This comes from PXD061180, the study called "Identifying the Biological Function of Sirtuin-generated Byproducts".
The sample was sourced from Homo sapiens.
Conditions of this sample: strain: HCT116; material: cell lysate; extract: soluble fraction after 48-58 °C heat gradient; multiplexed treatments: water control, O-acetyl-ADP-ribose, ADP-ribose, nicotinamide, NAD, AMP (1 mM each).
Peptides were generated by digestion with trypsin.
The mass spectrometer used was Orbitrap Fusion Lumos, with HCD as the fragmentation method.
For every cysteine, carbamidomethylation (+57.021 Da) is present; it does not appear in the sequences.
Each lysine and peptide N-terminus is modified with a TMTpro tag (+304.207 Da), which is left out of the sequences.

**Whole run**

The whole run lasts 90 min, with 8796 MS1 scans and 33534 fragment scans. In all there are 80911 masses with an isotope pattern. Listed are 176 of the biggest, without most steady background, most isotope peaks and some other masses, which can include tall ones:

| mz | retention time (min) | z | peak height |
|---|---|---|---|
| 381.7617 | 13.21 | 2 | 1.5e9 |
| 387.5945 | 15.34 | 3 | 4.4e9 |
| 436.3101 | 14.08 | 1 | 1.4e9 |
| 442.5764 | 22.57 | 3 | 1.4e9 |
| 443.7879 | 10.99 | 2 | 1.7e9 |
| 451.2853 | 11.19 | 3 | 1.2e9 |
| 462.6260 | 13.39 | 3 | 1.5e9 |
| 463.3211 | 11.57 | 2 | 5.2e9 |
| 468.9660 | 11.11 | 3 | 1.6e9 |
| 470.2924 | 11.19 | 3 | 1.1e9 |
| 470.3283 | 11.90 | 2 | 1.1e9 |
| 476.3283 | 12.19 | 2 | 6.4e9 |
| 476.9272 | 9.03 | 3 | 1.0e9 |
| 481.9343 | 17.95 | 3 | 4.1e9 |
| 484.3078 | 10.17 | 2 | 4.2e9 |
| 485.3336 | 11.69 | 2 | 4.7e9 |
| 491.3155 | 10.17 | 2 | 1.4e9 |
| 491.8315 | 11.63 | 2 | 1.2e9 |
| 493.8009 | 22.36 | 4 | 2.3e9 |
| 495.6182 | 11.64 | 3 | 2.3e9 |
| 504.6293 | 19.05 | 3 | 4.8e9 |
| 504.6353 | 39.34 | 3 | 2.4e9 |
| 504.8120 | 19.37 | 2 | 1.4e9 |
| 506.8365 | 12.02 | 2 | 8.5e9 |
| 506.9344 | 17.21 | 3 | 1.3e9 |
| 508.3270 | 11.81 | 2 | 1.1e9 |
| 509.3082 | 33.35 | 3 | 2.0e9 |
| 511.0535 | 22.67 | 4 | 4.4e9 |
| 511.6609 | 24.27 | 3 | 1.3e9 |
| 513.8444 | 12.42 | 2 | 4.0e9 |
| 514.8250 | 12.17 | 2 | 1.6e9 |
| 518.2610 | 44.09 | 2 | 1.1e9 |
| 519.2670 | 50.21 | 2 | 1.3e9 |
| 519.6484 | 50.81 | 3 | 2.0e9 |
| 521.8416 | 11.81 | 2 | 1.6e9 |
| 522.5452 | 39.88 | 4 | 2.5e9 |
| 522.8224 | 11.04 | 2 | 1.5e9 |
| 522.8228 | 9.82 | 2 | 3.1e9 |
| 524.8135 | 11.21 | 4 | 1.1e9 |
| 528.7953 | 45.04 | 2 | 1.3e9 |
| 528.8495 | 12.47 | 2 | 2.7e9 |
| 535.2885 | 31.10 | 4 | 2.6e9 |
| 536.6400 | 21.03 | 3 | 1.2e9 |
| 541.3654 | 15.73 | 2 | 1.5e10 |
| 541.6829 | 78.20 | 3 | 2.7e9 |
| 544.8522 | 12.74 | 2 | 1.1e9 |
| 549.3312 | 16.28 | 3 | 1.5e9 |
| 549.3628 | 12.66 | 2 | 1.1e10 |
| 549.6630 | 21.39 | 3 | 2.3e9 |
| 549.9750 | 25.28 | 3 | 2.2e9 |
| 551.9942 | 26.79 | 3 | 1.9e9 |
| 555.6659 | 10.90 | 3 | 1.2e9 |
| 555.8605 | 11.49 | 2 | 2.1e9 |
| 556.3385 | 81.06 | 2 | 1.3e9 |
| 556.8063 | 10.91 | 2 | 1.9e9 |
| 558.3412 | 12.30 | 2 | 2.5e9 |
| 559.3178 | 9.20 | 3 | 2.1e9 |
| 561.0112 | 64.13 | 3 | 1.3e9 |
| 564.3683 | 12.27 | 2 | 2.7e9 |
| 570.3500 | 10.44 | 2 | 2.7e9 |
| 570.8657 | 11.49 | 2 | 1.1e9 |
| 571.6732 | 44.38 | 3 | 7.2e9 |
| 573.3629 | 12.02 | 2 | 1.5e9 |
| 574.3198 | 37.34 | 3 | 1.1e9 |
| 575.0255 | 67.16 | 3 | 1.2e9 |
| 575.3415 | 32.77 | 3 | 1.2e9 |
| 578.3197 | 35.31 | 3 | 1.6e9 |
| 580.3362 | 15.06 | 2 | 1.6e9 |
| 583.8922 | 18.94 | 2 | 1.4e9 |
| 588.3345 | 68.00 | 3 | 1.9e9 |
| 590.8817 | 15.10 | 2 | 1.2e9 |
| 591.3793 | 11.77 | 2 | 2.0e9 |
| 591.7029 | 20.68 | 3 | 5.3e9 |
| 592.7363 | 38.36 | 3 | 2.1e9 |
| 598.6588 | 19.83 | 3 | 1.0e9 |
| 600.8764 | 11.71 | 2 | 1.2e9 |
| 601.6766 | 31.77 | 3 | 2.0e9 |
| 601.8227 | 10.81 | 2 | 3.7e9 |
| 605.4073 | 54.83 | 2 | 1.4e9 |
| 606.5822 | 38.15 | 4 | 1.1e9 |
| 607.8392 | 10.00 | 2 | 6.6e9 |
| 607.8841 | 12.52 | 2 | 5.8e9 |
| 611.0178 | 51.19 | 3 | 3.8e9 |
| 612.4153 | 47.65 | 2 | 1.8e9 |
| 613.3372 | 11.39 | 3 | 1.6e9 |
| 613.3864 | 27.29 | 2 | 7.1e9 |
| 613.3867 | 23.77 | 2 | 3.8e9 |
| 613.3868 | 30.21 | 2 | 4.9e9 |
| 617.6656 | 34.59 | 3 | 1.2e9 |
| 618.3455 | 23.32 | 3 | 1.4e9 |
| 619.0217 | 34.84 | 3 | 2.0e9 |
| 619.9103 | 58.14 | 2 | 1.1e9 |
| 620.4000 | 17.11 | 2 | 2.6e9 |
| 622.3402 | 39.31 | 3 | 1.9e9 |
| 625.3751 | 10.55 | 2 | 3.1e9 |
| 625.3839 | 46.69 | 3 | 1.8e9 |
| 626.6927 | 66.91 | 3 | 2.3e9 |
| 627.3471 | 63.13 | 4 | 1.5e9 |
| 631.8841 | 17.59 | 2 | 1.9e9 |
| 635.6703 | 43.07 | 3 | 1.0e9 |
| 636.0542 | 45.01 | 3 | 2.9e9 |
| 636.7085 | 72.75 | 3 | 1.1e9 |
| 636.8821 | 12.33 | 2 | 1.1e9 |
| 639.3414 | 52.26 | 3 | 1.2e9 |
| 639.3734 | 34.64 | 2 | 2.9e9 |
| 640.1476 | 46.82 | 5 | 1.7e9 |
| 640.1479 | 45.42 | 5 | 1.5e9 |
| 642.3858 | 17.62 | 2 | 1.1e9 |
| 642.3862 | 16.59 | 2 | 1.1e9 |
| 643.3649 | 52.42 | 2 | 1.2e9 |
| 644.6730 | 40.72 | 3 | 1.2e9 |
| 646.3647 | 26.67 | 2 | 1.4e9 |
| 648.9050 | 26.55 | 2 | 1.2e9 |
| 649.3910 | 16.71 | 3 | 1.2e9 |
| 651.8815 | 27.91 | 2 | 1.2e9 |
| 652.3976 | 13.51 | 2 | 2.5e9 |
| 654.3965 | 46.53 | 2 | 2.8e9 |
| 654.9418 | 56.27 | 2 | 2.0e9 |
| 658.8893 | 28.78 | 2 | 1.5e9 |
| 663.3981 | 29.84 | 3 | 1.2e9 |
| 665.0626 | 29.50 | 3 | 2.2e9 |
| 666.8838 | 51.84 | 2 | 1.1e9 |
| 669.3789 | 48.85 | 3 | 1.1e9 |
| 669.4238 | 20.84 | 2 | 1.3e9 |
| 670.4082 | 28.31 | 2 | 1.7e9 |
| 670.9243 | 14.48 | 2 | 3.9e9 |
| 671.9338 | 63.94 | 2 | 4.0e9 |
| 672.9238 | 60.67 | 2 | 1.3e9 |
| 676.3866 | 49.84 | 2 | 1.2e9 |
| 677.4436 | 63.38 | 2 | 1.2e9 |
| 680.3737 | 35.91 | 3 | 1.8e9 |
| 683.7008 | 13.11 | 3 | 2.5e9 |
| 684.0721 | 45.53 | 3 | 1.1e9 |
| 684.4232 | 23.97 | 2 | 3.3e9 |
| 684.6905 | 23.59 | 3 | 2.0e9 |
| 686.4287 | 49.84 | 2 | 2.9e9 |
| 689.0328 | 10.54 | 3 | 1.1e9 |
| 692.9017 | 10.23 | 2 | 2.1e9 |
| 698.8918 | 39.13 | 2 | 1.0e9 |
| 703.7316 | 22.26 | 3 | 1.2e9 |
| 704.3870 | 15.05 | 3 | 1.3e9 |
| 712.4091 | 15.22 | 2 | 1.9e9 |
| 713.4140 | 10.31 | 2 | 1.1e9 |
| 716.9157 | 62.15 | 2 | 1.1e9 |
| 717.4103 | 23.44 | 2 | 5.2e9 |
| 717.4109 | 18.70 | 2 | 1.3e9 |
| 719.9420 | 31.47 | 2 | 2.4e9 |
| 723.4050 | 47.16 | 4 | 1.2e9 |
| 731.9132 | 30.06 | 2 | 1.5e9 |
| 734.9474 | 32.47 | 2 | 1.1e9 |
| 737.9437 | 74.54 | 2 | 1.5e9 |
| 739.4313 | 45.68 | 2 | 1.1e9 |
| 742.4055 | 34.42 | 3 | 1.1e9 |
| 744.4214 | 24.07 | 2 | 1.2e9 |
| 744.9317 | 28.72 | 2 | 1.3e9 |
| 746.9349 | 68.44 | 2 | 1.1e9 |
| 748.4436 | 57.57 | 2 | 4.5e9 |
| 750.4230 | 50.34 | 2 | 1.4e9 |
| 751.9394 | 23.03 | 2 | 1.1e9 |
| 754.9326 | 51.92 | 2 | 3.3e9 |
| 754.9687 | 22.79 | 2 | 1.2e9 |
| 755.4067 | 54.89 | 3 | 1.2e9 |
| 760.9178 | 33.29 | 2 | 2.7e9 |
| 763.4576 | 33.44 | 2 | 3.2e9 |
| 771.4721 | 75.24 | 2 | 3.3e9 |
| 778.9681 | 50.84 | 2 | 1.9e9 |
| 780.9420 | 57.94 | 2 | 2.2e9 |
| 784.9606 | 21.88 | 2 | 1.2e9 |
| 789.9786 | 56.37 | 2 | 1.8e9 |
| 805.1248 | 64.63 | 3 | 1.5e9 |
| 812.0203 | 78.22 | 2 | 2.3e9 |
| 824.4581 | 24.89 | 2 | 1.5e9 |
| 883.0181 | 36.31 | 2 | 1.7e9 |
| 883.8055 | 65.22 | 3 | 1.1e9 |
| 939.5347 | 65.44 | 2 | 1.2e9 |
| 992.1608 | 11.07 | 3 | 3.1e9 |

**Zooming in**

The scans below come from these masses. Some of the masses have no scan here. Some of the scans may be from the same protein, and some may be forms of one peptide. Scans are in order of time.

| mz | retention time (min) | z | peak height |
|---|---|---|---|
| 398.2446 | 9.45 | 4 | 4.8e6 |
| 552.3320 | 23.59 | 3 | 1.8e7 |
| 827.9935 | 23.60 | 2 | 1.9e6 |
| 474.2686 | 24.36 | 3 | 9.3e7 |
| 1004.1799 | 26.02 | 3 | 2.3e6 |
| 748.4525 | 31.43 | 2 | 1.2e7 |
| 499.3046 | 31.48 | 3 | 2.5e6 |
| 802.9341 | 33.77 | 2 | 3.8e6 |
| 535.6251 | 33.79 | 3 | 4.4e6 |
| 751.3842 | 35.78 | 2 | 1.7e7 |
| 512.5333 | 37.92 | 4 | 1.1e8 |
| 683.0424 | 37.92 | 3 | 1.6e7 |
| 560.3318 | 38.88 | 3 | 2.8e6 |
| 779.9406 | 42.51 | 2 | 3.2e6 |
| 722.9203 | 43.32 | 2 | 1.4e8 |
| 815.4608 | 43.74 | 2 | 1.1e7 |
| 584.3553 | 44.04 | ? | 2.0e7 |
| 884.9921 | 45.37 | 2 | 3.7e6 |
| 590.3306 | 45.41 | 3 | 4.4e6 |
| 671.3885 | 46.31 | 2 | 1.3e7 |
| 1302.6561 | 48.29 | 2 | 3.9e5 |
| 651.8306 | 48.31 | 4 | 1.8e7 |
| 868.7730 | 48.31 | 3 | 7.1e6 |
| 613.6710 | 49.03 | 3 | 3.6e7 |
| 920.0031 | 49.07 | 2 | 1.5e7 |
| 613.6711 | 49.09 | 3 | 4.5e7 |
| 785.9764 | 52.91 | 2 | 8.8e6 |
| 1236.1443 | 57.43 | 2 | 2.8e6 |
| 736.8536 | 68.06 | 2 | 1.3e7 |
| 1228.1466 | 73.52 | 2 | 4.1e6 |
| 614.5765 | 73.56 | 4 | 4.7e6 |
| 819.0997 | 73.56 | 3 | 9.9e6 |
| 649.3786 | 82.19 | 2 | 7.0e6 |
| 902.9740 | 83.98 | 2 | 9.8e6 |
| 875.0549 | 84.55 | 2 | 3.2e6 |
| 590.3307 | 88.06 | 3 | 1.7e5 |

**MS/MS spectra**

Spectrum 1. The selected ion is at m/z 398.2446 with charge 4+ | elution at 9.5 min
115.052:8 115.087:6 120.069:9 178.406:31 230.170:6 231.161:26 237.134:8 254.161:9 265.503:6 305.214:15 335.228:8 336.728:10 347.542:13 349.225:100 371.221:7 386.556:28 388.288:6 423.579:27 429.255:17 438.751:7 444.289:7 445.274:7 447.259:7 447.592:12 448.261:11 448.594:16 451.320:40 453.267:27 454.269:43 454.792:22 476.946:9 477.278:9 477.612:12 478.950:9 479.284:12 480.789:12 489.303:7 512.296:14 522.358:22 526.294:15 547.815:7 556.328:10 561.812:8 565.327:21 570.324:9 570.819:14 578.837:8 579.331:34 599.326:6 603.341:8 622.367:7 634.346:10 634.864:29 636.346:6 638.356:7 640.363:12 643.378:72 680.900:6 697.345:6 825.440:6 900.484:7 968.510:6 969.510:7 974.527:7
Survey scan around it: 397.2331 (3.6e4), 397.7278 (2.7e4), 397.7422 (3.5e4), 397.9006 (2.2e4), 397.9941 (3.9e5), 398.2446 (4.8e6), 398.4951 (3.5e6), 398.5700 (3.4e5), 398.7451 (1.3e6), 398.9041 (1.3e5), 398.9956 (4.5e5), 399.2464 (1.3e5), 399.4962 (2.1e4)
Interpretation: RPRPPCAK
Confidence: almost certain, 99%
Peak annotations: 231.161 = b(1)++ | 305.214 = intact tag | 349.225 = b(3)-NH3++ | 438.751 = y(5)++ | 451.320 = y(1) | 454.792 = b(5)++ | 522.358 = y(2) | 526.294 = b(6)-NH3++ | 561.812 = b(7)-NH3++ | 565.327 = y(7)++ | 570.324 = b(7)++

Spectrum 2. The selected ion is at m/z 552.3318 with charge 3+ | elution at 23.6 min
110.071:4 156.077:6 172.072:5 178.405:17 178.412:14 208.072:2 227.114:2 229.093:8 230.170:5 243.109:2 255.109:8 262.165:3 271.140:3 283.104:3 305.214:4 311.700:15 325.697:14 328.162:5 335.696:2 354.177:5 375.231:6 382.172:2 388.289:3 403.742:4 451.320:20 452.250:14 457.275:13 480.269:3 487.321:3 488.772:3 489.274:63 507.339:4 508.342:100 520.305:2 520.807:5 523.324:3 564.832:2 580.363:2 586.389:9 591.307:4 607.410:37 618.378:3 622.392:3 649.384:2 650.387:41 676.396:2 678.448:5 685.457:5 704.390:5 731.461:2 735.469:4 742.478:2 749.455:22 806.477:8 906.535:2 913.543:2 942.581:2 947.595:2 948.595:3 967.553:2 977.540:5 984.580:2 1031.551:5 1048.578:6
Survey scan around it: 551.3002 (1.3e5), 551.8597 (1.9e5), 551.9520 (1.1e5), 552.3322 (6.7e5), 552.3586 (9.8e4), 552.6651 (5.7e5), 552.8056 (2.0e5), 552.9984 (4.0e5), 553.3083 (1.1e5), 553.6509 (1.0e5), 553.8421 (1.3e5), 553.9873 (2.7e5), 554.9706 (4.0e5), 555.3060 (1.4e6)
Interpretation: M[+15.9949]VVVGNGAVGK
Confidence: almost certain, 99%
Peak annotations: 172.072 = internal GN | 229.093 = internal GNG | 243.109 = internal NGA | 271.140 = internal VGN | 305.214 = intact tag | 328.162 = internal VGNG | 451.320 = y(1) | 452.250 = b(1) | 487.321 = b(2)-CH4SO | 508.342 = y(2) | 523.324 = a(2) | 586.389 = b(3)-CH4SO | 607.410 = y(3) | 622.392 = a(3) | 650.387 = b(3) | 678.448 = y(4) | 685.457 = b(4)-CH4SO | 735.469 = y(5) | 742.478 = b(5)-CH4SO | 749.455 = b(4) | 806.477 = b(5) | 906.535 = y(7) | 913.543 = b(7)-CH4SO | 977.540 = b(7) | 984.580 = b(8)-CH4SO | 1031.551 = b(8)-NH3 | 1048.578 = b(8)

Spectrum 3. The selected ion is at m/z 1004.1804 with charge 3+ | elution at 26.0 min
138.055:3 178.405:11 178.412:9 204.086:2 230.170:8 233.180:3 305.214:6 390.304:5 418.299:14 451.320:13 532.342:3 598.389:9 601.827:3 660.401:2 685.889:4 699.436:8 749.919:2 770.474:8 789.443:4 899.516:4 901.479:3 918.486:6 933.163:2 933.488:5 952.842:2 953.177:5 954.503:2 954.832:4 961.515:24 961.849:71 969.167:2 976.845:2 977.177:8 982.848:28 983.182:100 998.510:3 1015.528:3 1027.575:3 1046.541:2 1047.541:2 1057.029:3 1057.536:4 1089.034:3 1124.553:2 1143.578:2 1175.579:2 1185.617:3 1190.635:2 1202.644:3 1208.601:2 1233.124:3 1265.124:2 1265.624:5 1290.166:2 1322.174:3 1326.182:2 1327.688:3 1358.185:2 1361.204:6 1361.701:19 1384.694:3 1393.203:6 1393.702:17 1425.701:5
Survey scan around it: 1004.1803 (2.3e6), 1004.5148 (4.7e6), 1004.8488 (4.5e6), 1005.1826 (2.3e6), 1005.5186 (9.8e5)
Interpretation: INQEEQRPVQM[+15.9949]M[+15.9949]YQEATFK
Confidence: almost certain, 99%
Peak annotations: 305.214 = intact tag | 390.304 = a(1) | 418.299 = b(1) | 451.320 = y(1) | 532.342 = b(2) | 598.389 = y(2) | 601.827 = b(7)++ | 660.401 = b(3) | 699.436 = y(3) | 770.474 = y(4) | 789.443 = b(4) | 899.516 = y(5) | 918.486 = b(5) | 982.848 = precursor-CH4SO+++ | 998.510 = precursor-NH3+++ | 1027.575 = y(6) | 1046.541 = b(6) | 1047.541 = b(6) isotope | 1185.617 = b(7)-NH3 | 1190.635 = y(7) | 1202.644 = b(7)

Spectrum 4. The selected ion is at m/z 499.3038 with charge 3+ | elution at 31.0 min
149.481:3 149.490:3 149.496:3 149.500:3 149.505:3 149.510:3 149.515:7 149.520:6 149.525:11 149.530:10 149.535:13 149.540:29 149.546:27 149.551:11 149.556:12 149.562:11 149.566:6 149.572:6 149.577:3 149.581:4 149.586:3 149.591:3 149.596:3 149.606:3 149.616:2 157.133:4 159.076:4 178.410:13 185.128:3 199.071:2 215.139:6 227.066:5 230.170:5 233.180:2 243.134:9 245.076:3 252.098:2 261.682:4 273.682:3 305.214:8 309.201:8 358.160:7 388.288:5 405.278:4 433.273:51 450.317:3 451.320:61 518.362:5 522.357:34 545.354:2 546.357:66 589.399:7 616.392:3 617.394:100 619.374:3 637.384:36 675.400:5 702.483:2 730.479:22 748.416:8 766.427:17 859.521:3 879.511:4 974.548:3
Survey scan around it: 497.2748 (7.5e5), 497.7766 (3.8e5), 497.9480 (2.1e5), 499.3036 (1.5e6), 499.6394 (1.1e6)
Interpretation: QLALEDAK
Confidence: almost certain, 99%
Peak annotations: 157.133 = internal LA-CO | 185.128 = internal LA | 215.139 = internal LE-CO | 227.066 = internal ED-H2O | 243.134 = internal LE | 245.076 = internal ED | 261.682 = y(2)++ | 305.214 = intact tag | 358.160 = internal LED | 405.278 = a(1) | 433.273 = b(1) | 451.320 = y(1) | 518.362 = a(2) | 522.357 = y(2) | 546.357 = b(2) | 589.399 = a(3) | 617.394 = b(3) | 619.374 = y(3)-H2O | 637.384 = y(3) | 702.483 = a(4) | 730.479 = b(4) | 748.416 = y(4)-H2O | 766.427 = y(4) | 859.521 = b(5) | 879.511 = y(5) | 974.548 = b(6)

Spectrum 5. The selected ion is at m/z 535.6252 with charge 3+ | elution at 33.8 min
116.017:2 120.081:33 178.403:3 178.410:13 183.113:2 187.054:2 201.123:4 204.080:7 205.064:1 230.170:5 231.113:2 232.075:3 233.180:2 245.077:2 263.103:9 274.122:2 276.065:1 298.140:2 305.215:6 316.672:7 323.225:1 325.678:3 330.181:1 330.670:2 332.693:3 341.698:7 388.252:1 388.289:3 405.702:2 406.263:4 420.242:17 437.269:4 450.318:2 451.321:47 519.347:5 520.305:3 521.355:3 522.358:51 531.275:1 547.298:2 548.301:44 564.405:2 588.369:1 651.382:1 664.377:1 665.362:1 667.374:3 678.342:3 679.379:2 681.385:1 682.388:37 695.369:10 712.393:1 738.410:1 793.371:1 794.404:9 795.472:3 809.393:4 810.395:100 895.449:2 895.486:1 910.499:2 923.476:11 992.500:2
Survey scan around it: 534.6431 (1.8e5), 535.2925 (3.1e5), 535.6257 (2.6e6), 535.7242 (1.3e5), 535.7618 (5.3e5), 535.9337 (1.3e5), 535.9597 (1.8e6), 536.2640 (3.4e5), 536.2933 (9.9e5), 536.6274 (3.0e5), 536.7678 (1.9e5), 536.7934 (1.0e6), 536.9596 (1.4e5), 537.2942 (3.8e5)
Interpretation: DQFDICAK
Confidence: almost certain, 99%
Peak annotations: 120.081 = imm. F | 204.080 = internal CA-CO | 232.075 = internal CA | 263.103 = internal FD | 274.122 = internal IC | 305.215 = intact tag | 341.698 = y(3)++ | 420.242 = b(1) | 451.321 = y(1) | 520.305 = a(2) | 522.358 = y(2) | 531.275 = b(2)-NH3 | 548.301 = b(2) | 664.377 = y(3)-H2O | 665.362 = y(3)-NH3 | 667.374 = a(3) | 678.342 = b(3)-NH3 | 682.388 = y(3) | 695.369 = b(3) | 793.371 = b(4)-NH3 | 795.472 = y(4) | 810.395 = b(4) | 895.486 = a(5) | 910.499 = y(5) | 923.476 = b(5)

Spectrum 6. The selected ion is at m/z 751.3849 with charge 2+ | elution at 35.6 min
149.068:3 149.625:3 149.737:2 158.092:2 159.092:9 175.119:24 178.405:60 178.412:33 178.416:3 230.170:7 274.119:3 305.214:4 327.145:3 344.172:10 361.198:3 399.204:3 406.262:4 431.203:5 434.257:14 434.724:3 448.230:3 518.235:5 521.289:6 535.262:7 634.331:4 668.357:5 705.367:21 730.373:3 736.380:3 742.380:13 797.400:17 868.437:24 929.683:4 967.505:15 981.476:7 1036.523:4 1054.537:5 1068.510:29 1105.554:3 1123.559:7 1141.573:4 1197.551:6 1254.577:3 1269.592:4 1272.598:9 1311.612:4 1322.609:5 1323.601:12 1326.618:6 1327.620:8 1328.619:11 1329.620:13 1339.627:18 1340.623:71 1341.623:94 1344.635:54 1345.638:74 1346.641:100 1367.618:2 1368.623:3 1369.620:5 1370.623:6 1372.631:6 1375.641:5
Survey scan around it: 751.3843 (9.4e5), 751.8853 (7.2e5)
Interpretation: ESFEAVSSWR
Confidence: almost certain, 99%
Peak annotations: 158.092 = y(1)-NH3 | 159.092 = imm. W | 175.119 = y(1) | 305.214 = intact tag | 344.172 = y(2)-NH3 | 361.198 = y(2) | 406.262 = a(1) | 431.203 = y(3)-NH3 | 434.257 = b(1) | 448.230 = y(3) | 518.235 = y(4)-NH3 | 521.289 = b(2) | 535.262 = y(4) | 634.331 = y(5) | 668.357 = b(3) | 705.367 = y(6) | 742.380 = precursor-H2O++ | 797.400 = b(4) | 868.437 = b(5) | 967.505 = b(6) | 981.476 = y(8) | 1036.523 = b(7)-H2O | 1054.537 = b(7) | 1068.510 = y(9) | 1123.559 = b(8)-H2O | 1141.573 = b(8)

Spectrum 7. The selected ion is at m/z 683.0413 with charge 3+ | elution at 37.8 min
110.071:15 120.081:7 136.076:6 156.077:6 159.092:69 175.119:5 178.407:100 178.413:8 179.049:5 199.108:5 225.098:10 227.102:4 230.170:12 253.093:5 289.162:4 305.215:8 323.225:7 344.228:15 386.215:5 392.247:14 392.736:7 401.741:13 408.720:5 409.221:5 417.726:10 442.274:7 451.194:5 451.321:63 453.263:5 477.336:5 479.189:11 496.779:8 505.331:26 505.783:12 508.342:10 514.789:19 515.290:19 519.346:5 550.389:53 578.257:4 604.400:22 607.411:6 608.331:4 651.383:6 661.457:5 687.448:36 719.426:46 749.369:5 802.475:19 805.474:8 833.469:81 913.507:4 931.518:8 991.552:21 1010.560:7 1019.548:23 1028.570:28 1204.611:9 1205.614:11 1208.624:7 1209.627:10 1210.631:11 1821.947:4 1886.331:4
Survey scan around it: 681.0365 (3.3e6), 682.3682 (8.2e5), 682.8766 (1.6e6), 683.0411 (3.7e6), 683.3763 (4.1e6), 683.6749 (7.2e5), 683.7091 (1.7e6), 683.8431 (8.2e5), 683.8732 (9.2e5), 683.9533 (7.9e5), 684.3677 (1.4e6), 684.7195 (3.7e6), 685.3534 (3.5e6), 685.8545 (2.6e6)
Interpretation: SIVDNWPEN[+0.9840]HVK
Confidence: almost certain, 99%
Peak annotations: 110.071 = imm. H | 159.092 = imm. W | 199.108 = internal PE-CO | 225.098 = internal N[+0.9840]H-CO | 227.102 = internal PE | 253.093 = internal N[+0.9840]H | 305.215 = intact tag | 344.228 = y(3)++ | 392.247 = b(1) | 401.741 = y(4)++ | 451.321 = y(1) | 477.336 = a(2) | 479.189 = internal PEN[+0.9840]H | 505.331 = b(2) | 505.783 = y(6)-H2O++ | 514.789 = y(6)++ | 515.290 = y(6)++ isotope | 550.389 = y(2) | 578.257 = internal PEN[+0.9840]HV | 604.400 = b(3) | 687.448 = y(3) | 719.426 = b(4) | 749.369 = b(10)++ | 802.475 = y(4) | 805.474 = a(5) | 833.469 = b(5) | 913.507 = y(5)-H2O | 931.518 = y(5) | 991.552 = a(6) | 1010.560 = y(6)-H2O | 1019.548 = b(6) | 1028.570 = y(6)

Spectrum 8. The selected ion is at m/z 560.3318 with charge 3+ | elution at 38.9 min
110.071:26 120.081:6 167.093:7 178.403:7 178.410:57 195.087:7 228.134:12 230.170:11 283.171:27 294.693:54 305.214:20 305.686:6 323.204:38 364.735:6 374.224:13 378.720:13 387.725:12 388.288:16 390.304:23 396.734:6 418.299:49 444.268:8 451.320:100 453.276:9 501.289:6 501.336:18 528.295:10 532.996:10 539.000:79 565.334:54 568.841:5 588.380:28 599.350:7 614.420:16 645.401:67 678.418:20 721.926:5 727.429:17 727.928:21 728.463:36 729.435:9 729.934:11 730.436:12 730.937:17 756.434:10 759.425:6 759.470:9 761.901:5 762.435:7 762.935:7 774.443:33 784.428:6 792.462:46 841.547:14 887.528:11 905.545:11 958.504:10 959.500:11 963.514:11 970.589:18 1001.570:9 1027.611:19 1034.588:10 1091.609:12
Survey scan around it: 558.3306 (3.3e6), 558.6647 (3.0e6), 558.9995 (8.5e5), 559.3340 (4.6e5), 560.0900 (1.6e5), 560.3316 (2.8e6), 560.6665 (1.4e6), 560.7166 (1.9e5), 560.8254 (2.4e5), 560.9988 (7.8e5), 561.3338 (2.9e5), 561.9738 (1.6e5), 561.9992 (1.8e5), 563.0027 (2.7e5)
Interpretation: IM[+15.9949]LNLEGHK
Confidence: almost certain, 99%
Peak annotations: 110.071 = imm. H | 167.093 = internal GH-CO | 195.087 = internal GH | 228.134 = internal LN | 294.693 = y(2)++ | 305.214 = intact tag | 323.204 = y(3)++ | 378.720 = y(4)-H2O++ | 387.725 = y(4)++ | 390.304 = a(1) | 418.299 = b(1) | 444.268 = y(5)++ | 451.320 = y(1) | 501.289 = y(6)++ | 501.336 = b(2)-CH4SO | 539.000 = precursor-CH4SO+++ | 565.334 = b(2) | 588.380 = y(2) | 614.420 = b(3)-CH4SO | 645.401 = y(3) | 678.418 = b(3) | 728.463 = b(4)-CH4SO | 756.434 = y(4)-H2O | 774.443 = y(4) | 792.462 = b(4) | 841.547 = b(5)-CH4SO | 887.528 = y(5) | 905.545 = b(5) | 970.589 = b(6)-CH4SO | 1001.570 = y(6) | 1027.611 = b(7)-CH4SO | 1034.588 = b(6) | 1091.609 = b(7)

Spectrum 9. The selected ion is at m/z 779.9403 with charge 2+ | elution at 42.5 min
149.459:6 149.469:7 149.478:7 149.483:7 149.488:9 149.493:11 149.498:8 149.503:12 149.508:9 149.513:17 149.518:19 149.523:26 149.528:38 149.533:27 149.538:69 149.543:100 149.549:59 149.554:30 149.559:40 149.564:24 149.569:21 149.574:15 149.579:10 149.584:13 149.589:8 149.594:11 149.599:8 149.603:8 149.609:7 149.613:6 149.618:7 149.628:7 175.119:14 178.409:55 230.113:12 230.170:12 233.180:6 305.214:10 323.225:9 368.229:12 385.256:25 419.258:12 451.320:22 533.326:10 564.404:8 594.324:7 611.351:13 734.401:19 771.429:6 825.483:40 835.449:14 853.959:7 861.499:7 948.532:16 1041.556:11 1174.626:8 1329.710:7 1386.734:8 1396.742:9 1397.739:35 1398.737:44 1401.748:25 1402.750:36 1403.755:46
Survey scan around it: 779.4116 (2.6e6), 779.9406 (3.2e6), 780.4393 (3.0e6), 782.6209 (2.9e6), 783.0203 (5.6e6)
Interpretation: NVTDTIPEPLR
Confidence: almost certain, 99%
Peak annotations: 175.119 = y(1) | 305.214 = intact tag | 368.229 = y(3)-NH3 | 385.256 = y(3) | 419.258 = b(1) | 594.324 = y(5)-NH3 | 611.351 = y(5) | 734.401 = b(4) | 771.429 = precursor-NH3++ | 825.483 = y(7) | 835.449 = b(5) | 948.532 = b(6) | 1041.556 = y(9) | 1174.626 = b(8)

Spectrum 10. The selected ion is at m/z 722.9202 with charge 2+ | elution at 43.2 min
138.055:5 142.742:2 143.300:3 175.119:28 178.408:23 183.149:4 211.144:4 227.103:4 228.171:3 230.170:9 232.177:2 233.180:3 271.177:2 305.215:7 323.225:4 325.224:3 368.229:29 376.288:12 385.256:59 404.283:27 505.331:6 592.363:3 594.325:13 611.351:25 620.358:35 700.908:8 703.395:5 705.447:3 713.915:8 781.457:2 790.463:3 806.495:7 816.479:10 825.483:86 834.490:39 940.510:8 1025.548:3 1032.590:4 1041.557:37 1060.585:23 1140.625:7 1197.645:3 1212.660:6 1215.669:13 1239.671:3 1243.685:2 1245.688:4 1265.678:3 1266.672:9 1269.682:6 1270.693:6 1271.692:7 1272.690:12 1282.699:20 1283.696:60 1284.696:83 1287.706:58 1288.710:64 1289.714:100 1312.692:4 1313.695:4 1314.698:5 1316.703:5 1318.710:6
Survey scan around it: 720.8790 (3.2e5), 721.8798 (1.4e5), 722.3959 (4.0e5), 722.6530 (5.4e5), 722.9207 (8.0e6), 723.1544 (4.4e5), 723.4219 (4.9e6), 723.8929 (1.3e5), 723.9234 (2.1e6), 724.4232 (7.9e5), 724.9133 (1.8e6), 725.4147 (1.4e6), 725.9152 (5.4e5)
Against scan 9, the neutral mass is about 114.04 Da lighter. Shared peaks include that scan's y(1), y(3), y(5), y(7) and y(9). Shifted by that mass: scan 9's b(4) to 620.358 (b(3) here), b(6) to 834.490 (b(5) here), b(8) to 1060.585 (b(7) here).
Interpretation: VTDTIPEPLR
Confidence: almost certain, 99%
Peak annotations: 175.119 = y(1) | 183.149 = internal IP-CO | 211.144 = internal IP | 227.103 = internal PE | 271.177 = y(2)-NH3 | 305.215 = intact tag | 368.229 = y(3)-NH3 | 376.288 = a(1) | 385.256 = y(3) | 404.283 = b(1) | 505.331 = b(2) | 592.363 = a(3) | 594.325 = y(5)-NH3 | 611.351 = y(5) | 620.358 = b(3) | 703.395 = b(4)-H2O | 713.915 = precursor-H2O++ | 806.495 = a(5) | 816.479 = b(5)-H2O | 825.483 = y(7) | 834.490 = b(5) | 940.510 = y(8) | 1032.590 = a(7) | 1041.557 = y(9) | 1060.585 = b(7)

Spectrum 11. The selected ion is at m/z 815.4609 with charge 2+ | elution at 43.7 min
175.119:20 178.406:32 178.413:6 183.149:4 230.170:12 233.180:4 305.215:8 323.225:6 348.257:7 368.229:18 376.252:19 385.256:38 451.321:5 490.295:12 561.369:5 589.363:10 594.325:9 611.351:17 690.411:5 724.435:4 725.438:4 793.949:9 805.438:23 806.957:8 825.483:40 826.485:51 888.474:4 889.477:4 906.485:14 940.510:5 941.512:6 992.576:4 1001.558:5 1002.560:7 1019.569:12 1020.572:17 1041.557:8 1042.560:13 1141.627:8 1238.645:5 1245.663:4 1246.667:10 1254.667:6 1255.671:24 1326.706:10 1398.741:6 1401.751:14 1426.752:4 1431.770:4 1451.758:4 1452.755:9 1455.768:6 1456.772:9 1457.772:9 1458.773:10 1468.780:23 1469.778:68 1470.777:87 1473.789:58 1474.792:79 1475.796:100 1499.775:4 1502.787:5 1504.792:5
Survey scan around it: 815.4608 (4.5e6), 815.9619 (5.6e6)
Relative to scan 9, the neutral mass is about 71.04 Da heavier. Recurring here: that scan's y(1), y(3), y(5), y(7) and y(9). Shifted by that mass: scan 9's b(1) to 490.295 (b(2) here), b(4) to 805.438 (b(5) here), b(5) to 906.485 (b(6) here), b(6) to 1019.569 (b(7) here), b(8) to 1245.663 (b(9) here).
Interpretation: ANVTDTIPEPLR
Confidence: almost certain, 99%
Peak annotations: 175.119 = y(1) | 305.215 = intact tag | 348.257 = a(1) | 368.229 = y(3)-NH3 | 376.252 = b(1) | 385.256 = y(3) | 490.295 = b(2) | 561.369 = a(3) | 589.363 = b(3) | 594.325 = y(5)-NH3 | 611.351 = y(5) | 690.411 = b(4) | 724.435 = y(6) | 805.438 = b(5) | 825.483 = y(7) | 888.474 = b(6)-H2O | 889.477 = b(6)-H2O isotope | 906.485 = b(6) | 940.510 = y(8) | 1001.558 = b(7)-H2O | 1002.560 = b(7)-H2O isotope | 1019.569 = b(7) | 1041.557 = y(9) | 1245.663 = b(9) | 1254.667 = y(11)

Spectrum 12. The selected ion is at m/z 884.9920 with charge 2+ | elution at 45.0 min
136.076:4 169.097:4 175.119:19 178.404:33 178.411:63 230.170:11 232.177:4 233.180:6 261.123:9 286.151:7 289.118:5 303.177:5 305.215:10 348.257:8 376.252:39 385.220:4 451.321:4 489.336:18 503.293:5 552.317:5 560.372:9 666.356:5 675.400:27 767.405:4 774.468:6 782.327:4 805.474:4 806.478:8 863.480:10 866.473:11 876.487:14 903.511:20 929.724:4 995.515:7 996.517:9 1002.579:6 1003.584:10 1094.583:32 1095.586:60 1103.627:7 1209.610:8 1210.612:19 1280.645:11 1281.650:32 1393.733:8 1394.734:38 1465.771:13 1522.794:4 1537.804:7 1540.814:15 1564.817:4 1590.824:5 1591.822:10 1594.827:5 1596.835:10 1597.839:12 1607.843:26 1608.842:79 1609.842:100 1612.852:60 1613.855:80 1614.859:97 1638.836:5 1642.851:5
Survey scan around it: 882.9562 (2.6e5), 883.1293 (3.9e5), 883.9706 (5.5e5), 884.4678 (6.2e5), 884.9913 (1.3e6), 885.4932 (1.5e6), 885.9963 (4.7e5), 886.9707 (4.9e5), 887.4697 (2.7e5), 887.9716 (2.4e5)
Interpretation: ALADVEVTYTVQR
Confidence: almost certain, 99%
Peak annotations: 136.076 = imm. Y | 175.119 = y(1) | 286.151 = y(2)-NH3 | 303.177 = y(2) | 305.215 = intact tag | 348.257 = a(1) | 376.252 = b(1) | 385.220 = y(3)-NH3 | 489.336 = b(2) | 503.293 = y(4) | 560.372 = b(3) | 666.356 = y(5) | 675.400 = b(4) | 767.405 = y(6) | 774.468 = b(5) | 866.473 = y(7) | 903.511 = b(6) | 995.515 = y(8) | 1002.579 = b(7) | 1094.583 = y(9) | 1103.627 = b(8) | 1209.610 = y(10) | 1280.645 = y(11) | 1393.733 = y(12)

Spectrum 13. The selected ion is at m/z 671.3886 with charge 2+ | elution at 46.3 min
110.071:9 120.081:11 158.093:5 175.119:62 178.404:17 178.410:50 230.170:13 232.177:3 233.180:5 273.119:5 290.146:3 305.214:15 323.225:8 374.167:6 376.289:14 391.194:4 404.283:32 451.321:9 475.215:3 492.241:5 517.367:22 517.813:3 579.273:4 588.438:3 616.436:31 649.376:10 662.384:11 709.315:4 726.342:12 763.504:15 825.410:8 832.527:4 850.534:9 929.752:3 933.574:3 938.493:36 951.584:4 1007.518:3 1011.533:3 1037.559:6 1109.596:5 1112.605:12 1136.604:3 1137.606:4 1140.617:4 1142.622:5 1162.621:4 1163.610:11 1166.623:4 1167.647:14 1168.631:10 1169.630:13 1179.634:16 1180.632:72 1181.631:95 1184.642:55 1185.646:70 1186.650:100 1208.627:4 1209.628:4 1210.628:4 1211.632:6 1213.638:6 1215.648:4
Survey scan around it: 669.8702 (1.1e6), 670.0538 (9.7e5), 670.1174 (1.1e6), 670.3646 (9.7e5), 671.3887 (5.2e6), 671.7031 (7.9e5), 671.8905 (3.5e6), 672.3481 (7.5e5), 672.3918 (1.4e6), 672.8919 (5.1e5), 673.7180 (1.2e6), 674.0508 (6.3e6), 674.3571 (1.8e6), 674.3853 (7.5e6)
Interpretation: VLVFSTTDR
Confidence: almost certain, 99%
Peak annotations: 120.081 = imm. F | 158.093 = y(1)-NH3 | 175.119 = y(1) | 273.119 = y(2)-NH3 | 290.146 = y(2) | 305.214 = intact tag | 374.167 = y(3)-NH3 | 376.289 = a(1) | 391.194 = y(3) | 404.283 = b(1) | 475.215 = y(4)-NH3 | 492.241 = y(4) | 517.367 = b(2) | 579.273 = y(5) | 588.438 = a(3) | 616.436 = b(3) | 662.384 = precursor-H2O++ | 709.315 = y(6)-NH3 | 726.342 = y(6) | 763.504 = b(4) | 825.410 = y(7) | 832.527 = b(5)-H2O | 850.534 = b(5) | 933.574 = b(6)-H2O | 938.493 = y(8) | 951.584 = b(6)

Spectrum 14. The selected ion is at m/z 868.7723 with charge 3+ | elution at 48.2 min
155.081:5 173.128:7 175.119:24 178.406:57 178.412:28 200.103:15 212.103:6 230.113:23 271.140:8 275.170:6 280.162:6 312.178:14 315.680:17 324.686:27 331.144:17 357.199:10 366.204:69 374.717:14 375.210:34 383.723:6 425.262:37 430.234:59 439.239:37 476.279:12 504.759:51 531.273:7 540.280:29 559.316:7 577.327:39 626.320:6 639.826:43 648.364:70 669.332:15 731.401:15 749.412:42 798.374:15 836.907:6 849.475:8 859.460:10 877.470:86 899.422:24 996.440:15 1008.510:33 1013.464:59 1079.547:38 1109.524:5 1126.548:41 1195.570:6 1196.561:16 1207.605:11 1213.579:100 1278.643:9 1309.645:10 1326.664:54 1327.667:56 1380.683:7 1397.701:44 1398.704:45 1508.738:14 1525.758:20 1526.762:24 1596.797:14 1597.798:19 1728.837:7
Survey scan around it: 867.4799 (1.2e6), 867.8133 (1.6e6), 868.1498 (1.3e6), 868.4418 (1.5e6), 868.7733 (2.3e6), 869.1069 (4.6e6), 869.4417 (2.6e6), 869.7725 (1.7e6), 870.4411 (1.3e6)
Interpretation: GNTATQMAQALSLNTEEDIHR
Confidence: almost certain, 99%
Peak annotations: 175.119 = y(1) | 200.103 = internal AQ | 212.103 = internal TQ-H2O | 230.113 = internal TQ | 271.140 = internal AQA | 312.178 = y(2) | 331.144 = internal QMA | 425.262 = y(3) | 476.279 = b(2) | 559.316 = b(3)-H2O | 577.327 = b(3) | 648.364 = b(4) | 669.332 = y(5) | 731.401 = b(5)-H2O | 749.412 = b(5) | 798.374 = y(6) | 849.475 = a(6) | 859.460 = b(6)-H2O | 877.470 = b(6) | 899.422 = y(7) | 996.440 = y(8)-NH3 | 1008.510 = b(7) | 1013.464 = y(8) | 1079.547 = b(8) | 1109.524 = y(9)-NH3 | 1126.548 = y(9) | 1195.570 = y(10)-H2O | 1196.561 = y(10)-NH3 | 1207.605 = b(9) | 1213.579 = y(10) | 1278.643 = b(10) | 1309.645 = y(11)-NH3 | 1326.664 = y(11) | 1327.667 = y(11) isotope | 1380.683 = y(12)-NH3 | 1397.701 = y(12) | 1398.704 = y(12) isotope | 1508.738 = y(13)-NH3 | 1525.758 = y(13) | 1526.762 = y(13) isotope | 1596.797 = y(14) | 1597.798 = y(14) isotope

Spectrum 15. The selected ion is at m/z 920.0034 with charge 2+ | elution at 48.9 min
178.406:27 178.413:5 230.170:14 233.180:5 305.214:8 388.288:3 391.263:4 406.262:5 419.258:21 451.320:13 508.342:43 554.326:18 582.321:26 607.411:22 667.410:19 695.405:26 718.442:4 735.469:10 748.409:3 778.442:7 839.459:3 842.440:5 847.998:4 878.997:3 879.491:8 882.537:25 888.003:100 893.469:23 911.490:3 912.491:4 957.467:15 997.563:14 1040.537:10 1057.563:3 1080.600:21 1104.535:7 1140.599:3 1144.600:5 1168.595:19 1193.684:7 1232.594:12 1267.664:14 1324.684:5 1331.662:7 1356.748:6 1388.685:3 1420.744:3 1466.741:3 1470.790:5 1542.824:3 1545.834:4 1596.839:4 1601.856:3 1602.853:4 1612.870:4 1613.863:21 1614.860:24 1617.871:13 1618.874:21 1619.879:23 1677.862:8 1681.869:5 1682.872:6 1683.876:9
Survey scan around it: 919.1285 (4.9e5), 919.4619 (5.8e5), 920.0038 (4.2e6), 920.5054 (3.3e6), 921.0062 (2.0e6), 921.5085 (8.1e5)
Interpretation: NYIM[+15.9949]DFQVGK
Confidence: almost certain, 99%
Peak annotations: 305.214 = intact tag | 391.263 = a(1) | 419.258 = b(1) | 451.320 = y(1) | 508.342 = y(2) | 554.326 = a(2) | 582.321 = b(2) | 607.411 = y(3) | 667.410 = a(3) | 695.405 = b(3) | 718.442 = y(4)-NH3 | 735.469 = y(4) | 778.442 = b(4)-CH4SO | 842.440 = b(4) | 882.537 = y(5) | 888.003 = precursor-CH4SO++ | 893.469 = b(5)-CH4SO | 911.490 = precursor-NH3++ | 957.467 = b(5) | 997.563 = y(6) | 1040.537 = b(6)-CH4SO | 1080.600 = y(7)-CH4SO | 1104.535 = b(6) | 1144.600 = y(7) | 1168.595 = b(7)-CH4SO | 1193.684 = y(8)-CH4SO | 1232.594 = b(7) | 1267.664 = b(8)-CH4SO | 1324.684 = b(9)-CH4SO | 1331.662 = b(8) | 1356.748 = y(9)-CH4SO | 1388.685 = b(9) | 1420.744 = y(9)

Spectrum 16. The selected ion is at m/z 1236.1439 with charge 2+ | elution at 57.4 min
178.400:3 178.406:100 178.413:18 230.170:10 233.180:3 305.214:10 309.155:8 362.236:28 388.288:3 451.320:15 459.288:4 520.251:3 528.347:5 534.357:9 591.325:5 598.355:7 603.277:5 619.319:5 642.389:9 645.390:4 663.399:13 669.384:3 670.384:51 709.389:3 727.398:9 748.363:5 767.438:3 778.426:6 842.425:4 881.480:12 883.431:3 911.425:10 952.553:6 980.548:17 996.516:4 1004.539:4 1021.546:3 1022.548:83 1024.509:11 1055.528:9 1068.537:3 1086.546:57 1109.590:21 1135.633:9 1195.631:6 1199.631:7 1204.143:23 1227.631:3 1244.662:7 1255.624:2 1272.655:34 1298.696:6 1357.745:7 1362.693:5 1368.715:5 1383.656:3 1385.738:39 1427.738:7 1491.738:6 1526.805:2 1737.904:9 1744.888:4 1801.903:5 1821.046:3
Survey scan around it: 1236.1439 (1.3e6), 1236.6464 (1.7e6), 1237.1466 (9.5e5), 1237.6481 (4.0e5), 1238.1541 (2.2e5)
Interpretation: GPPNPNVEYIPFDEM[+15.9949]K
Confidence: almost certain, 99%
Peak annotations: 305.214 = intact tag | 309.155 = internal PPN | 362.236 = b(1) | 451.320 = y(1) | 459.288 = b(2) | 520.251 = internal PPNPN | 528.347 = a(3) | 534.357 = y(2)-CH4SO | 598.355 = y(2) | 603.277 = internal PNVEY | 619.319 = internal PPNPNV | 642.389 = a(4) | 663.399 = y(3)-CH4SO | 670.384 = b(4) | 709.389 = y(3)-H2O | 727.398 = y(3) | 767.438 = b(5) | 778.426 = y(4)-CH4SO | 842.425 = y(4) | 881.480 = b(6) | 952.553 = a(7) | 980.548 = b(7) | 1022.548 = y(6)-CH4SO | 1055.528 = y(15)++ | 1068.537 = y(6)-H2O | 1086.546 = y(6) | 1109.590 = b(8) | 1135.633 = y(7)-CH4SO | 1199.631 = y(7) | 1204.143 = precursor-CH4SO++ | 1227.631 = precursor-NH3++ | 1244.662 = a(9) | 1255.624 = b(9)-NH3 | 1272.655 = b(9) | 1298.696 = y(8)-CH4SO | 1357.745 = a(10) | 1362.693 = y(8) | 1368.715 = b(10)-NH3 | 1385.738 = b(10) | 1427.738 = y(9)-CH4SO | 1491.738 = y(9) | 1526.805 = y(10)-CH4SO | 1737.904 = y(12)-CH4SO | 1744.888 = b(13) | 1801.903 = y(12)

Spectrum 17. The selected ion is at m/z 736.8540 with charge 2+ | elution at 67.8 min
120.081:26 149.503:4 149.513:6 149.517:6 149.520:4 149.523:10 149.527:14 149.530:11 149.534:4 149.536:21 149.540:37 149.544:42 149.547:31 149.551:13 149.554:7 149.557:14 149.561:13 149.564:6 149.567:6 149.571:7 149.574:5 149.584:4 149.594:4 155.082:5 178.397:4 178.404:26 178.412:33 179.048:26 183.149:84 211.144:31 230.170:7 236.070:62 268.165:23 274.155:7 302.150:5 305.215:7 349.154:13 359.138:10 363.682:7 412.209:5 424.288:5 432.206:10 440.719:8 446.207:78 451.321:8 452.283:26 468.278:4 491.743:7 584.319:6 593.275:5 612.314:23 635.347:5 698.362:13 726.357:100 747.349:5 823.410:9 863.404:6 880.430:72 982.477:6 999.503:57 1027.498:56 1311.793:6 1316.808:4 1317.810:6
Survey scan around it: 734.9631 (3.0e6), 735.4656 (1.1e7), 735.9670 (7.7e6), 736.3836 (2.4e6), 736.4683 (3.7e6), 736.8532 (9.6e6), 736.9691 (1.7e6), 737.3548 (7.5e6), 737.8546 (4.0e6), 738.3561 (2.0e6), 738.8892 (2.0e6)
Interpretation: FCNPGFPIGC
Confidence: almost certain, 99%
Peak annotations: 120.081 = imm. F | 155.082 = internal PG | 179.048 = y(1) | 183.149 = internal PI-CO | 211.144 = internal PI | 236.070 = y(2) | 268.165 = internal PIG | 302.150 = internal PGF | 305.215 = intact tag | 349.154 = y(3) | 424.288 = a(1) | 446.207 = y(4) | 452.283 = b(1) | 584.319 = a(2) | 593.275 = y(5) | 612.314 = b(2) | 698.362 = a(3) | 726.357 = b(3) | 747.349 = y(7) | 823.410 = b(4) | 863.404 = b(5)-NH3 | 880.430 = b(5) | 999.503 = a(6) | 1027.498 = b(6)

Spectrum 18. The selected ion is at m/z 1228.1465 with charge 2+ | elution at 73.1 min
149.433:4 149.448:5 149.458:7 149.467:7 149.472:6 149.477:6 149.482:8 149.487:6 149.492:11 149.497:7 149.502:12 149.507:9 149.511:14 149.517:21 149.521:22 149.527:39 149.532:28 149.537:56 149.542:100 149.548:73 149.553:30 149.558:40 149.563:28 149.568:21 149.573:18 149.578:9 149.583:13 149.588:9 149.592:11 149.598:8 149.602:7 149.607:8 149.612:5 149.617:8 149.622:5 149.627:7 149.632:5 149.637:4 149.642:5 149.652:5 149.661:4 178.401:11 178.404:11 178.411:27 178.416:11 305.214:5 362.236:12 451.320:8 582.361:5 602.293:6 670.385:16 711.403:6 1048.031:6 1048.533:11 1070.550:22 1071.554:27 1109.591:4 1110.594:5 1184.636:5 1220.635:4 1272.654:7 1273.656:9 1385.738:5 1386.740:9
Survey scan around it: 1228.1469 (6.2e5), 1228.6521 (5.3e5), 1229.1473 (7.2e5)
Relative to scan 16, this peptide measures about 15.99 Da lighter. Recurring here: that scan's b(1), b(4), b(8), b(9), b(10) and y(1). Moved by the same mass: scan 16's y(2) to 582.361, y(3) to 711.403, y(6) to 1070.550.
Interpretation: GPPNPNVEYIPFDEMK
Confidence: highly likely, 90%
Peak annotations: 305.214 = intact tag | 362.236 = b(1) | 451.320 = y(1) | 582.361 = y(2) | 670.385 = b(4) | 711.403 = y(3) | 1070.550 = y(6) | 1071.554 = y(6) isotope | 1109.591 = b(8) | 1110.594 = b(8) isotope | 1272.654 = b(9) | 1273.656 = b(9) isotope | 1385.738 = b(10)

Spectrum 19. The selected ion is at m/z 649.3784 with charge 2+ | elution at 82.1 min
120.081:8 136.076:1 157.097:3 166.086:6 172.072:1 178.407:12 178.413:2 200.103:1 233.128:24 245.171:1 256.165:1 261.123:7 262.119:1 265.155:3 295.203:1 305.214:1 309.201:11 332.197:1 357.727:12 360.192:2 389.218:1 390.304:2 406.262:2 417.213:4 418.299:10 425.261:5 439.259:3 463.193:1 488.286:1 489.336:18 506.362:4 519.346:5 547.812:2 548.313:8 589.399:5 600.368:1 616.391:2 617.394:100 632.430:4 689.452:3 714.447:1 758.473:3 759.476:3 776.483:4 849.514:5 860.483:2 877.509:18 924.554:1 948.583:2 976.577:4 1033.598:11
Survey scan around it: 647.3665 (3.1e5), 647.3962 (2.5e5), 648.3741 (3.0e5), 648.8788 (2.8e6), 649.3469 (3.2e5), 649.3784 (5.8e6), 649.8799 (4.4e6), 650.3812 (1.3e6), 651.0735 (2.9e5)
Interpretation: LAQPYVGVF
Confidence: almost certain, 99%
Peak annotations: 120.081 = imm. F | 136.076 = imm. Y | 157.097 = internal VG | 166.086 = y(1) | 200.103 = internal AQ | 233.128 = internal PY-CO | 256.165 = internal VGV | 261.123 = internal PY | 265.155 = y(2) | 305.214 = intact tag | 360.192 = internal PYV | 390.304 = a(1) | 417.213 = internal PYVG | 418.299 = b(1) | 489.336 = b(2) | 589.399 = a(3) | 600.368 = b(3)-NH3 | 617.394 = b(3) | 714.447 = b(4) | 849.514 = a(5) | 860.483 = b(5)-NH3 | 877.509 = b(5) | 948.583 = a(6) | 976.577 = b(6) | 1033.598 = b(7)

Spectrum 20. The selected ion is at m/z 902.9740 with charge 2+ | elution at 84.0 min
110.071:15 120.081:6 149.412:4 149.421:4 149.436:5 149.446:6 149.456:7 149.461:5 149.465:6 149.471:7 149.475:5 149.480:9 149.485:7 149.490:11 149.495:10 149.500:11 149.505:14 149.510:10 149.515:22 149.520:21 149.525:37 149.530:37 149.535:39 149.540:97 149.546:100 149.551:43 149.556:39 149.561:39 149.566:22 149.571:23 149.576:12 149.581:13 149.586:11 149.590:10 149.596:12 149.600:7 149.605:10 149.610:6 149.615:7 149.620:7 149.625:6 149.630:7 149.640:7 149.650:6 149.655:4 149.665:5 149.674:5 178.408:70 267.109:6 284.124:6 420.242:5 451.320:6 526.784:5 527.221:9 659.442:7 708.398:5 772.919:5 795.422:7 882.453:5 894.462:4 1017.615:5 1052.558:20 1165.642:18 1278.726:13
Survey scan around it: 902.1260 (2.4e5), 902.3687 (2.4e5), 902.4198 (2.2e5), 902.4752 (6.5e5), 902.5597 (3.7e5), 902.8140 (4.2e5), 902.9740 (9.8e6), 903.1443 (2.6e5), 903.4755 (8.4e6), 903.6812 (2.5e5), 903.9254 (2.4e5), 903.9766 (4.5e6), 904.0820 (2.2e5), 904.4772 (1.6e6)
Interpretation: DFIDSLGLLHEQN
Confidence: highly likely, 85%
Peak annotations: 110.071 = imm. H | 120.081 = imm. F | 420.242 = b(1) | 527.221 = y(4) | 708.398 = b(10)++ | 772.919 = b(11)++ | 795.422 = b(4) | 882.453 = b(5) | 894.462 = precursor-NH3++ | 1052.558 = b(7) | 1165.642 = b(8) | 1278.726 = b(9)

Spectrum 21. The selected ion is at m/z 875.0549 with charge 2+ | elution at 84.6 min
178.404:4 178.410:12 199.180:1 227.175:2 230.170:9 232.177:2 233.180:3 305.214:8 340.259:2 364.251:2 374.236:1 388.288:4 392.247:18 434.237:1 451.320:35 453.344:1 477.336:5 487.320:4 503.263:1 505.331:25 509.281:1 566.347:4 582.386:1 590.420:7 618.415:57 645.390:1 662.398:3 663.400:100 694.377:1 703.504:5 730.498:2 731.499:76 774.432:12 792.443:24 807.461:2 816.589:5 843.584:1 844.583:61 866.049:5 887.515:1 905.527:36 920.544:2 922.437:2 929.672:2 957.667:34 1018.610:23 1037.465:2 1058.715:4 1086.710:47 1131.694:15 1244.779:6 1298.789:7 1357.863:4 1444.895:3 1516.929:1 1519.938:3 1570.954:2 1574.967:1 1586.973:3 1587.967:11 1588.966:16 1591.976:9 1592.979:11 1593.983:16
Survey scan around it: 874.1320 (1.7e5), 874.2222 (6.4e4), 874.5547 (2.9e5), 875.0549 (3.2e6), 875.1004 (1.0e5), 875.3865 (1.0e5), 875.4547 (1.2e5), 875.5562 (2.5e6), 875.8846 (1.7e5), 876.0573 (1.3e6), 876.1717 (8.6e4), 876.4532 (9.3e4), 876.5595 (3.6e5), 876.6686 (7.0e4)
Interpretation: SLLLILEPDK
Confidence: almost certain, 99%
Peak annotations: 199.180 = internal LL-CO | 227.175 = internal LL | 305.214 = intact tag | 340.259 = internal LLL | 364.251 = a(1) | 392.247 = b(1) | 451.320 = y(1) | 453.344 = internal LLLI | 477.336 = a(2) | 487.320 = b(2)-H2O | 505.331 = b(2) | 566.347 = y(2) | 590.420 = a(3) | 618.415 = b(3) | 645.390 = y(3)-H2O | 663.400 = y(3) | 703.504 = a(4) | 731.499 = b(4) | 774.432 = y(4)-H2O | 792.443 = y(4) | 816.589 = a(5) | 844.583 = b(5) | 866.049 = precursor-H2O++ | 887.515 = y(5)-H2O | 905.527 = y(5) | 929.672 = a(6) | 957.667 = b(6) | 1018.610 = y(6) | 1058.715 = a(7) | 1086.710 = b(7) | 1131.694 = y(7) | 1244.779 = y(8) | 1298.789 = b(9) | 1357.863 = y(9)

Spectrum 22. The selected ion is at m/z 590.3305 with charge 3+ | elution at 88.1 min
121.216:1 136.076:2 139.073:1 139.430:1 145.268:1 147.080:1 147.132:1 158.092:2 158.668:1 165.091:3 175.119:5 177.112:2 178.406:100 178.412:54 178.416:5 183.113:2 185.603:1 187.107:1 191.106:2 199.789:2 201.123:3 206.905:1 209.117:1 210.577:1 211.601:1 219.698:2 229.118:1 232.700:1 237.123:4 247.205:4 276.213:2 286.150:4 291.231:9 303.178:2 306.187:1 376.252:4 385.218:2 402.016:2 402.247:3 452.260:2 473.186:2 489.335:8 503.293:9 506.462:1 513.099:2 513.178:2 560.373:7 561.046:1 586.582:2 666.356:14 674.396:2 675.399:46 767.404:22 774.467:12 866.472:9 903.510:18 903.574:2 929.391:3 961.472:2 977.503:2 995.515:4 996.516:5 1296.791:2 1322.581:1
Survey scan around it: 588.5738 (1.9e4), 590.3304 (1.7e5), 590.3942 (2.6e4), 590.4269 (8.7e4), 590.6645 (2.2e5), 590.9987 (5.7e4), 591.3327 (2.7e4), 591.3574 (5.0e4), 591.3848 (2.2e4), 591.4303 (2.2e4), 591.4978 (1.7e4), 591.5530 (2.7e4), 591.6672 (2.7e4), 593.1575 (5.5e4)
Same neutral mass as scan 12, at another charge, but 43 min later. Shared peaks include that scan's b(6), y(1), y(2), y(4), y(5), y(6), y(7) and y(8).
Interpretation: ALADVEVTYTVQR
Confidence: almost certain, 99%
Peak annotations: 136.076 = imm. Y | 158.092 = y(1)-NH3 | 175.119 = y(1) | 183.113 = internal VT-H2O | 201.123 = internal VT | 229.118 = internal VE | 286.150 = y(2)-NH3 | 303.178 = y(2) | 376.252 = b(1) | 385.218 = y(3)-NH3 | 402.247 = y(3) | 489.335 = b(2) | 503.293 = y(4) | 560.373 = b(3) | 666.356 = y(5) | 675.399 = b(4) | 767.404 = y(6) | 774.467 = b(5) | 866.472 = y(7) | 903.510 = b(6) | 977.503 = y(8)-H2O | 995.515 = y(8) | 996.516 = y(8) isotope

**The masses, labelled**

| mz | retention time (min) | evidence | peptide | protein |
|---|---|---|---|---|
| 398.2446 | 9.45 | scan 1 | RPRPPCAK | LARP1 |
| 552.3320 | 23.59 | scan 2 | M[+15.9949]VVVGNGAVGK | RAB23 |
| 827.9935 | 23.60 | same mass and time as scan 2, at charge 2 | M[+15.9949]VVVGNGAVGK | RAB23 |
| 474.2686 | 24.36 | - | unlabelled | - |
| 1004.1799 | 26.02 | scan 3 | INQEEQRPVQM[+15.9949]M[+15.9949]YQEATFK | SERPINB9 |
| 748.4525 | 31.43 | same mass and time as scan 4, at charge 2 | QLALEDAK | LARP1 |
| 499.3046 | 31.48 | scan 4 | QLALEDAK | LARP1 |
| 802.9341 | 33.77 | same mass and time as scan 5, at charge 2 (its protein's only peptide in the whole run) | DQFDICAK | SLC12A4 (rests on one peptide) |
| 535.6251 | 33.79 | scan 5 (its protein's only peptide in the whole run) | DQFDICAK | SLC12A4 (rests on one peptide) |
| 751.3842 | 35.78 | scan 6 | ESFEAVSSWR | RAB23 |
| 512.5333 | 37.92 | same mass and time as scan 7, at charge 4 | SIVDNWPEN[+0.9840]HVK | ME2 |
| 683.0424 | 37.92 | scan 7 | SIVDNWPEN[+0.9840]HVK | ME2 |
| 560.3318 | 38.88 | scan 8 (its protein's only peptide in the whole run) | IM[+15.9949]LNLEGHK | FGD6 (rests on one peptide) |
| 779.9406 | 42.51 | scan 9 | NVTDTIPEPLR | LONP1 |
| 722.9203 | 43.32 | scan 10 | VTDTIPEPLR | LONP1 |
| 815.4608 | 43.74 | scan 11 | ANVTDTIPEPLR | LONP1 |
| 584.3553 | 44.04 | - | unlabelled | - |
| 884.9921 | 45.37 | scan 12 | ALADVEVTYTVQR | THOP1 |
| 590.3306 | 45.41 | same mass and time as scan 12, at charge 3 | ALADVEVTYTVQR | THOP1 |
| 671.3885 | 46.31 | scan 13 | VLVFSTTDR | RAB23 |
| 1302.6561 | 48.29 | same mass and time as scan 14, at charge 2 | GNTATQMAQALSLNTEEDIHR | SERPINB9 |
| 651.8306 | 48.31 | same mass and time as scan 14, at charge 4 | GNTATQMAQALSLNTEEDIHR | SERPINB9 |
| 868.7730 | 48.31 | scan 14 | GNTATQMAQALSLNTEEDIHR | SERPINB9 |
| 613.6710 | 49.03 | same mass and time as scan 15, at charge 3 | NYIM[+15.9949]DFQVGK | RBP1 |
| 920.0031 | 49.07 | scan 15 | NYIM[+15.9949]DFQVGK | RBP1 |
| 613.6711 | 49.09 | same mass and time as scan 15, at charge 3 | NYIM[+15.9949]DFQVGK | RBP1 |
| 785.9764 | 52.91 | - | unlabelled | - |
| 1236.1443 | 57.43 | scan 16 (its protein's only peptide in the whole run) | GPPNPNVEYIPFDEM[+15.9949]K | PPP4R2 (rests on one peptide) |
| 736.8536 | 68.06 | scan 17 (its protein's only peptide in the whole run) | FCNPGFPIGC | TM9SF2 (rests on one peptide) |
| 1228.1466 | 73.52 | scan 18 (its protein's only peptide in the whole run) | GPPNPNVEYIPFDEMK | PPP4R2 (rests on one peptide) |
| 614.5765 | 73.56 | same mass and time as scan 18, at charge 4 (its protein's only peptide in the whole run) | GPPNPNVEYIPFDEMK | PPP4R2 (rests on one peptide) |
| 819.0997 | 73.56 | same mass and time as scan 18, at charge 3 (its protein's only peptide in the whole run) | GPPNPNVEYIPFDEMK | PPP4R2 (rests on one peptide) |
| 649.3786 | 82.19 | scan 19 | LAQPYVGVF | LONP1 |
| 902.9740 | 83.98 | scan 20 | DFIDSLGLLHEQN | EIF3M |
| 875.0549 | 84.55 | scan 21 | SLLLILEPDK | EIF3M |
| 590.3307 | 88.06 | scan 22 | ALADVEVTYTVQR | THOP1 |

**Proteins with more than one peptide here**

- Scans 1 and 4: 2 peptides of La-related protein 1 (LARP1, Q6PKG0). These scans cover residues 55-62 and 937-944 of its 1096 residues.
- Scans 2, 6 and 13: 3 peptides of Ras-related protein Rab-23 (RAB23, Q9ULC3). These scans cover residues 12-22 and 86-104 of its 237 residues.
- Scans 3 and 14: 2 peptides of Serpin B9 (SERPINB9, P50453). These scans cover residues 48-68 and 187-205 of its 376 residues.
- Scans 9, 10, 11 and 19: 4 peptides of Lon protease homolog, mitochondrial (LONP1, P36776). These scans cover residues 159-167 and 639-650 of its 959 residues.
- Scans 20 and 21: 2 peptides of Eukaryotic translation initiation factor 3 subunit M (EIF3M, Q7L2H7). These scans cover residues 69-78 and 261-273 of its 374 residues.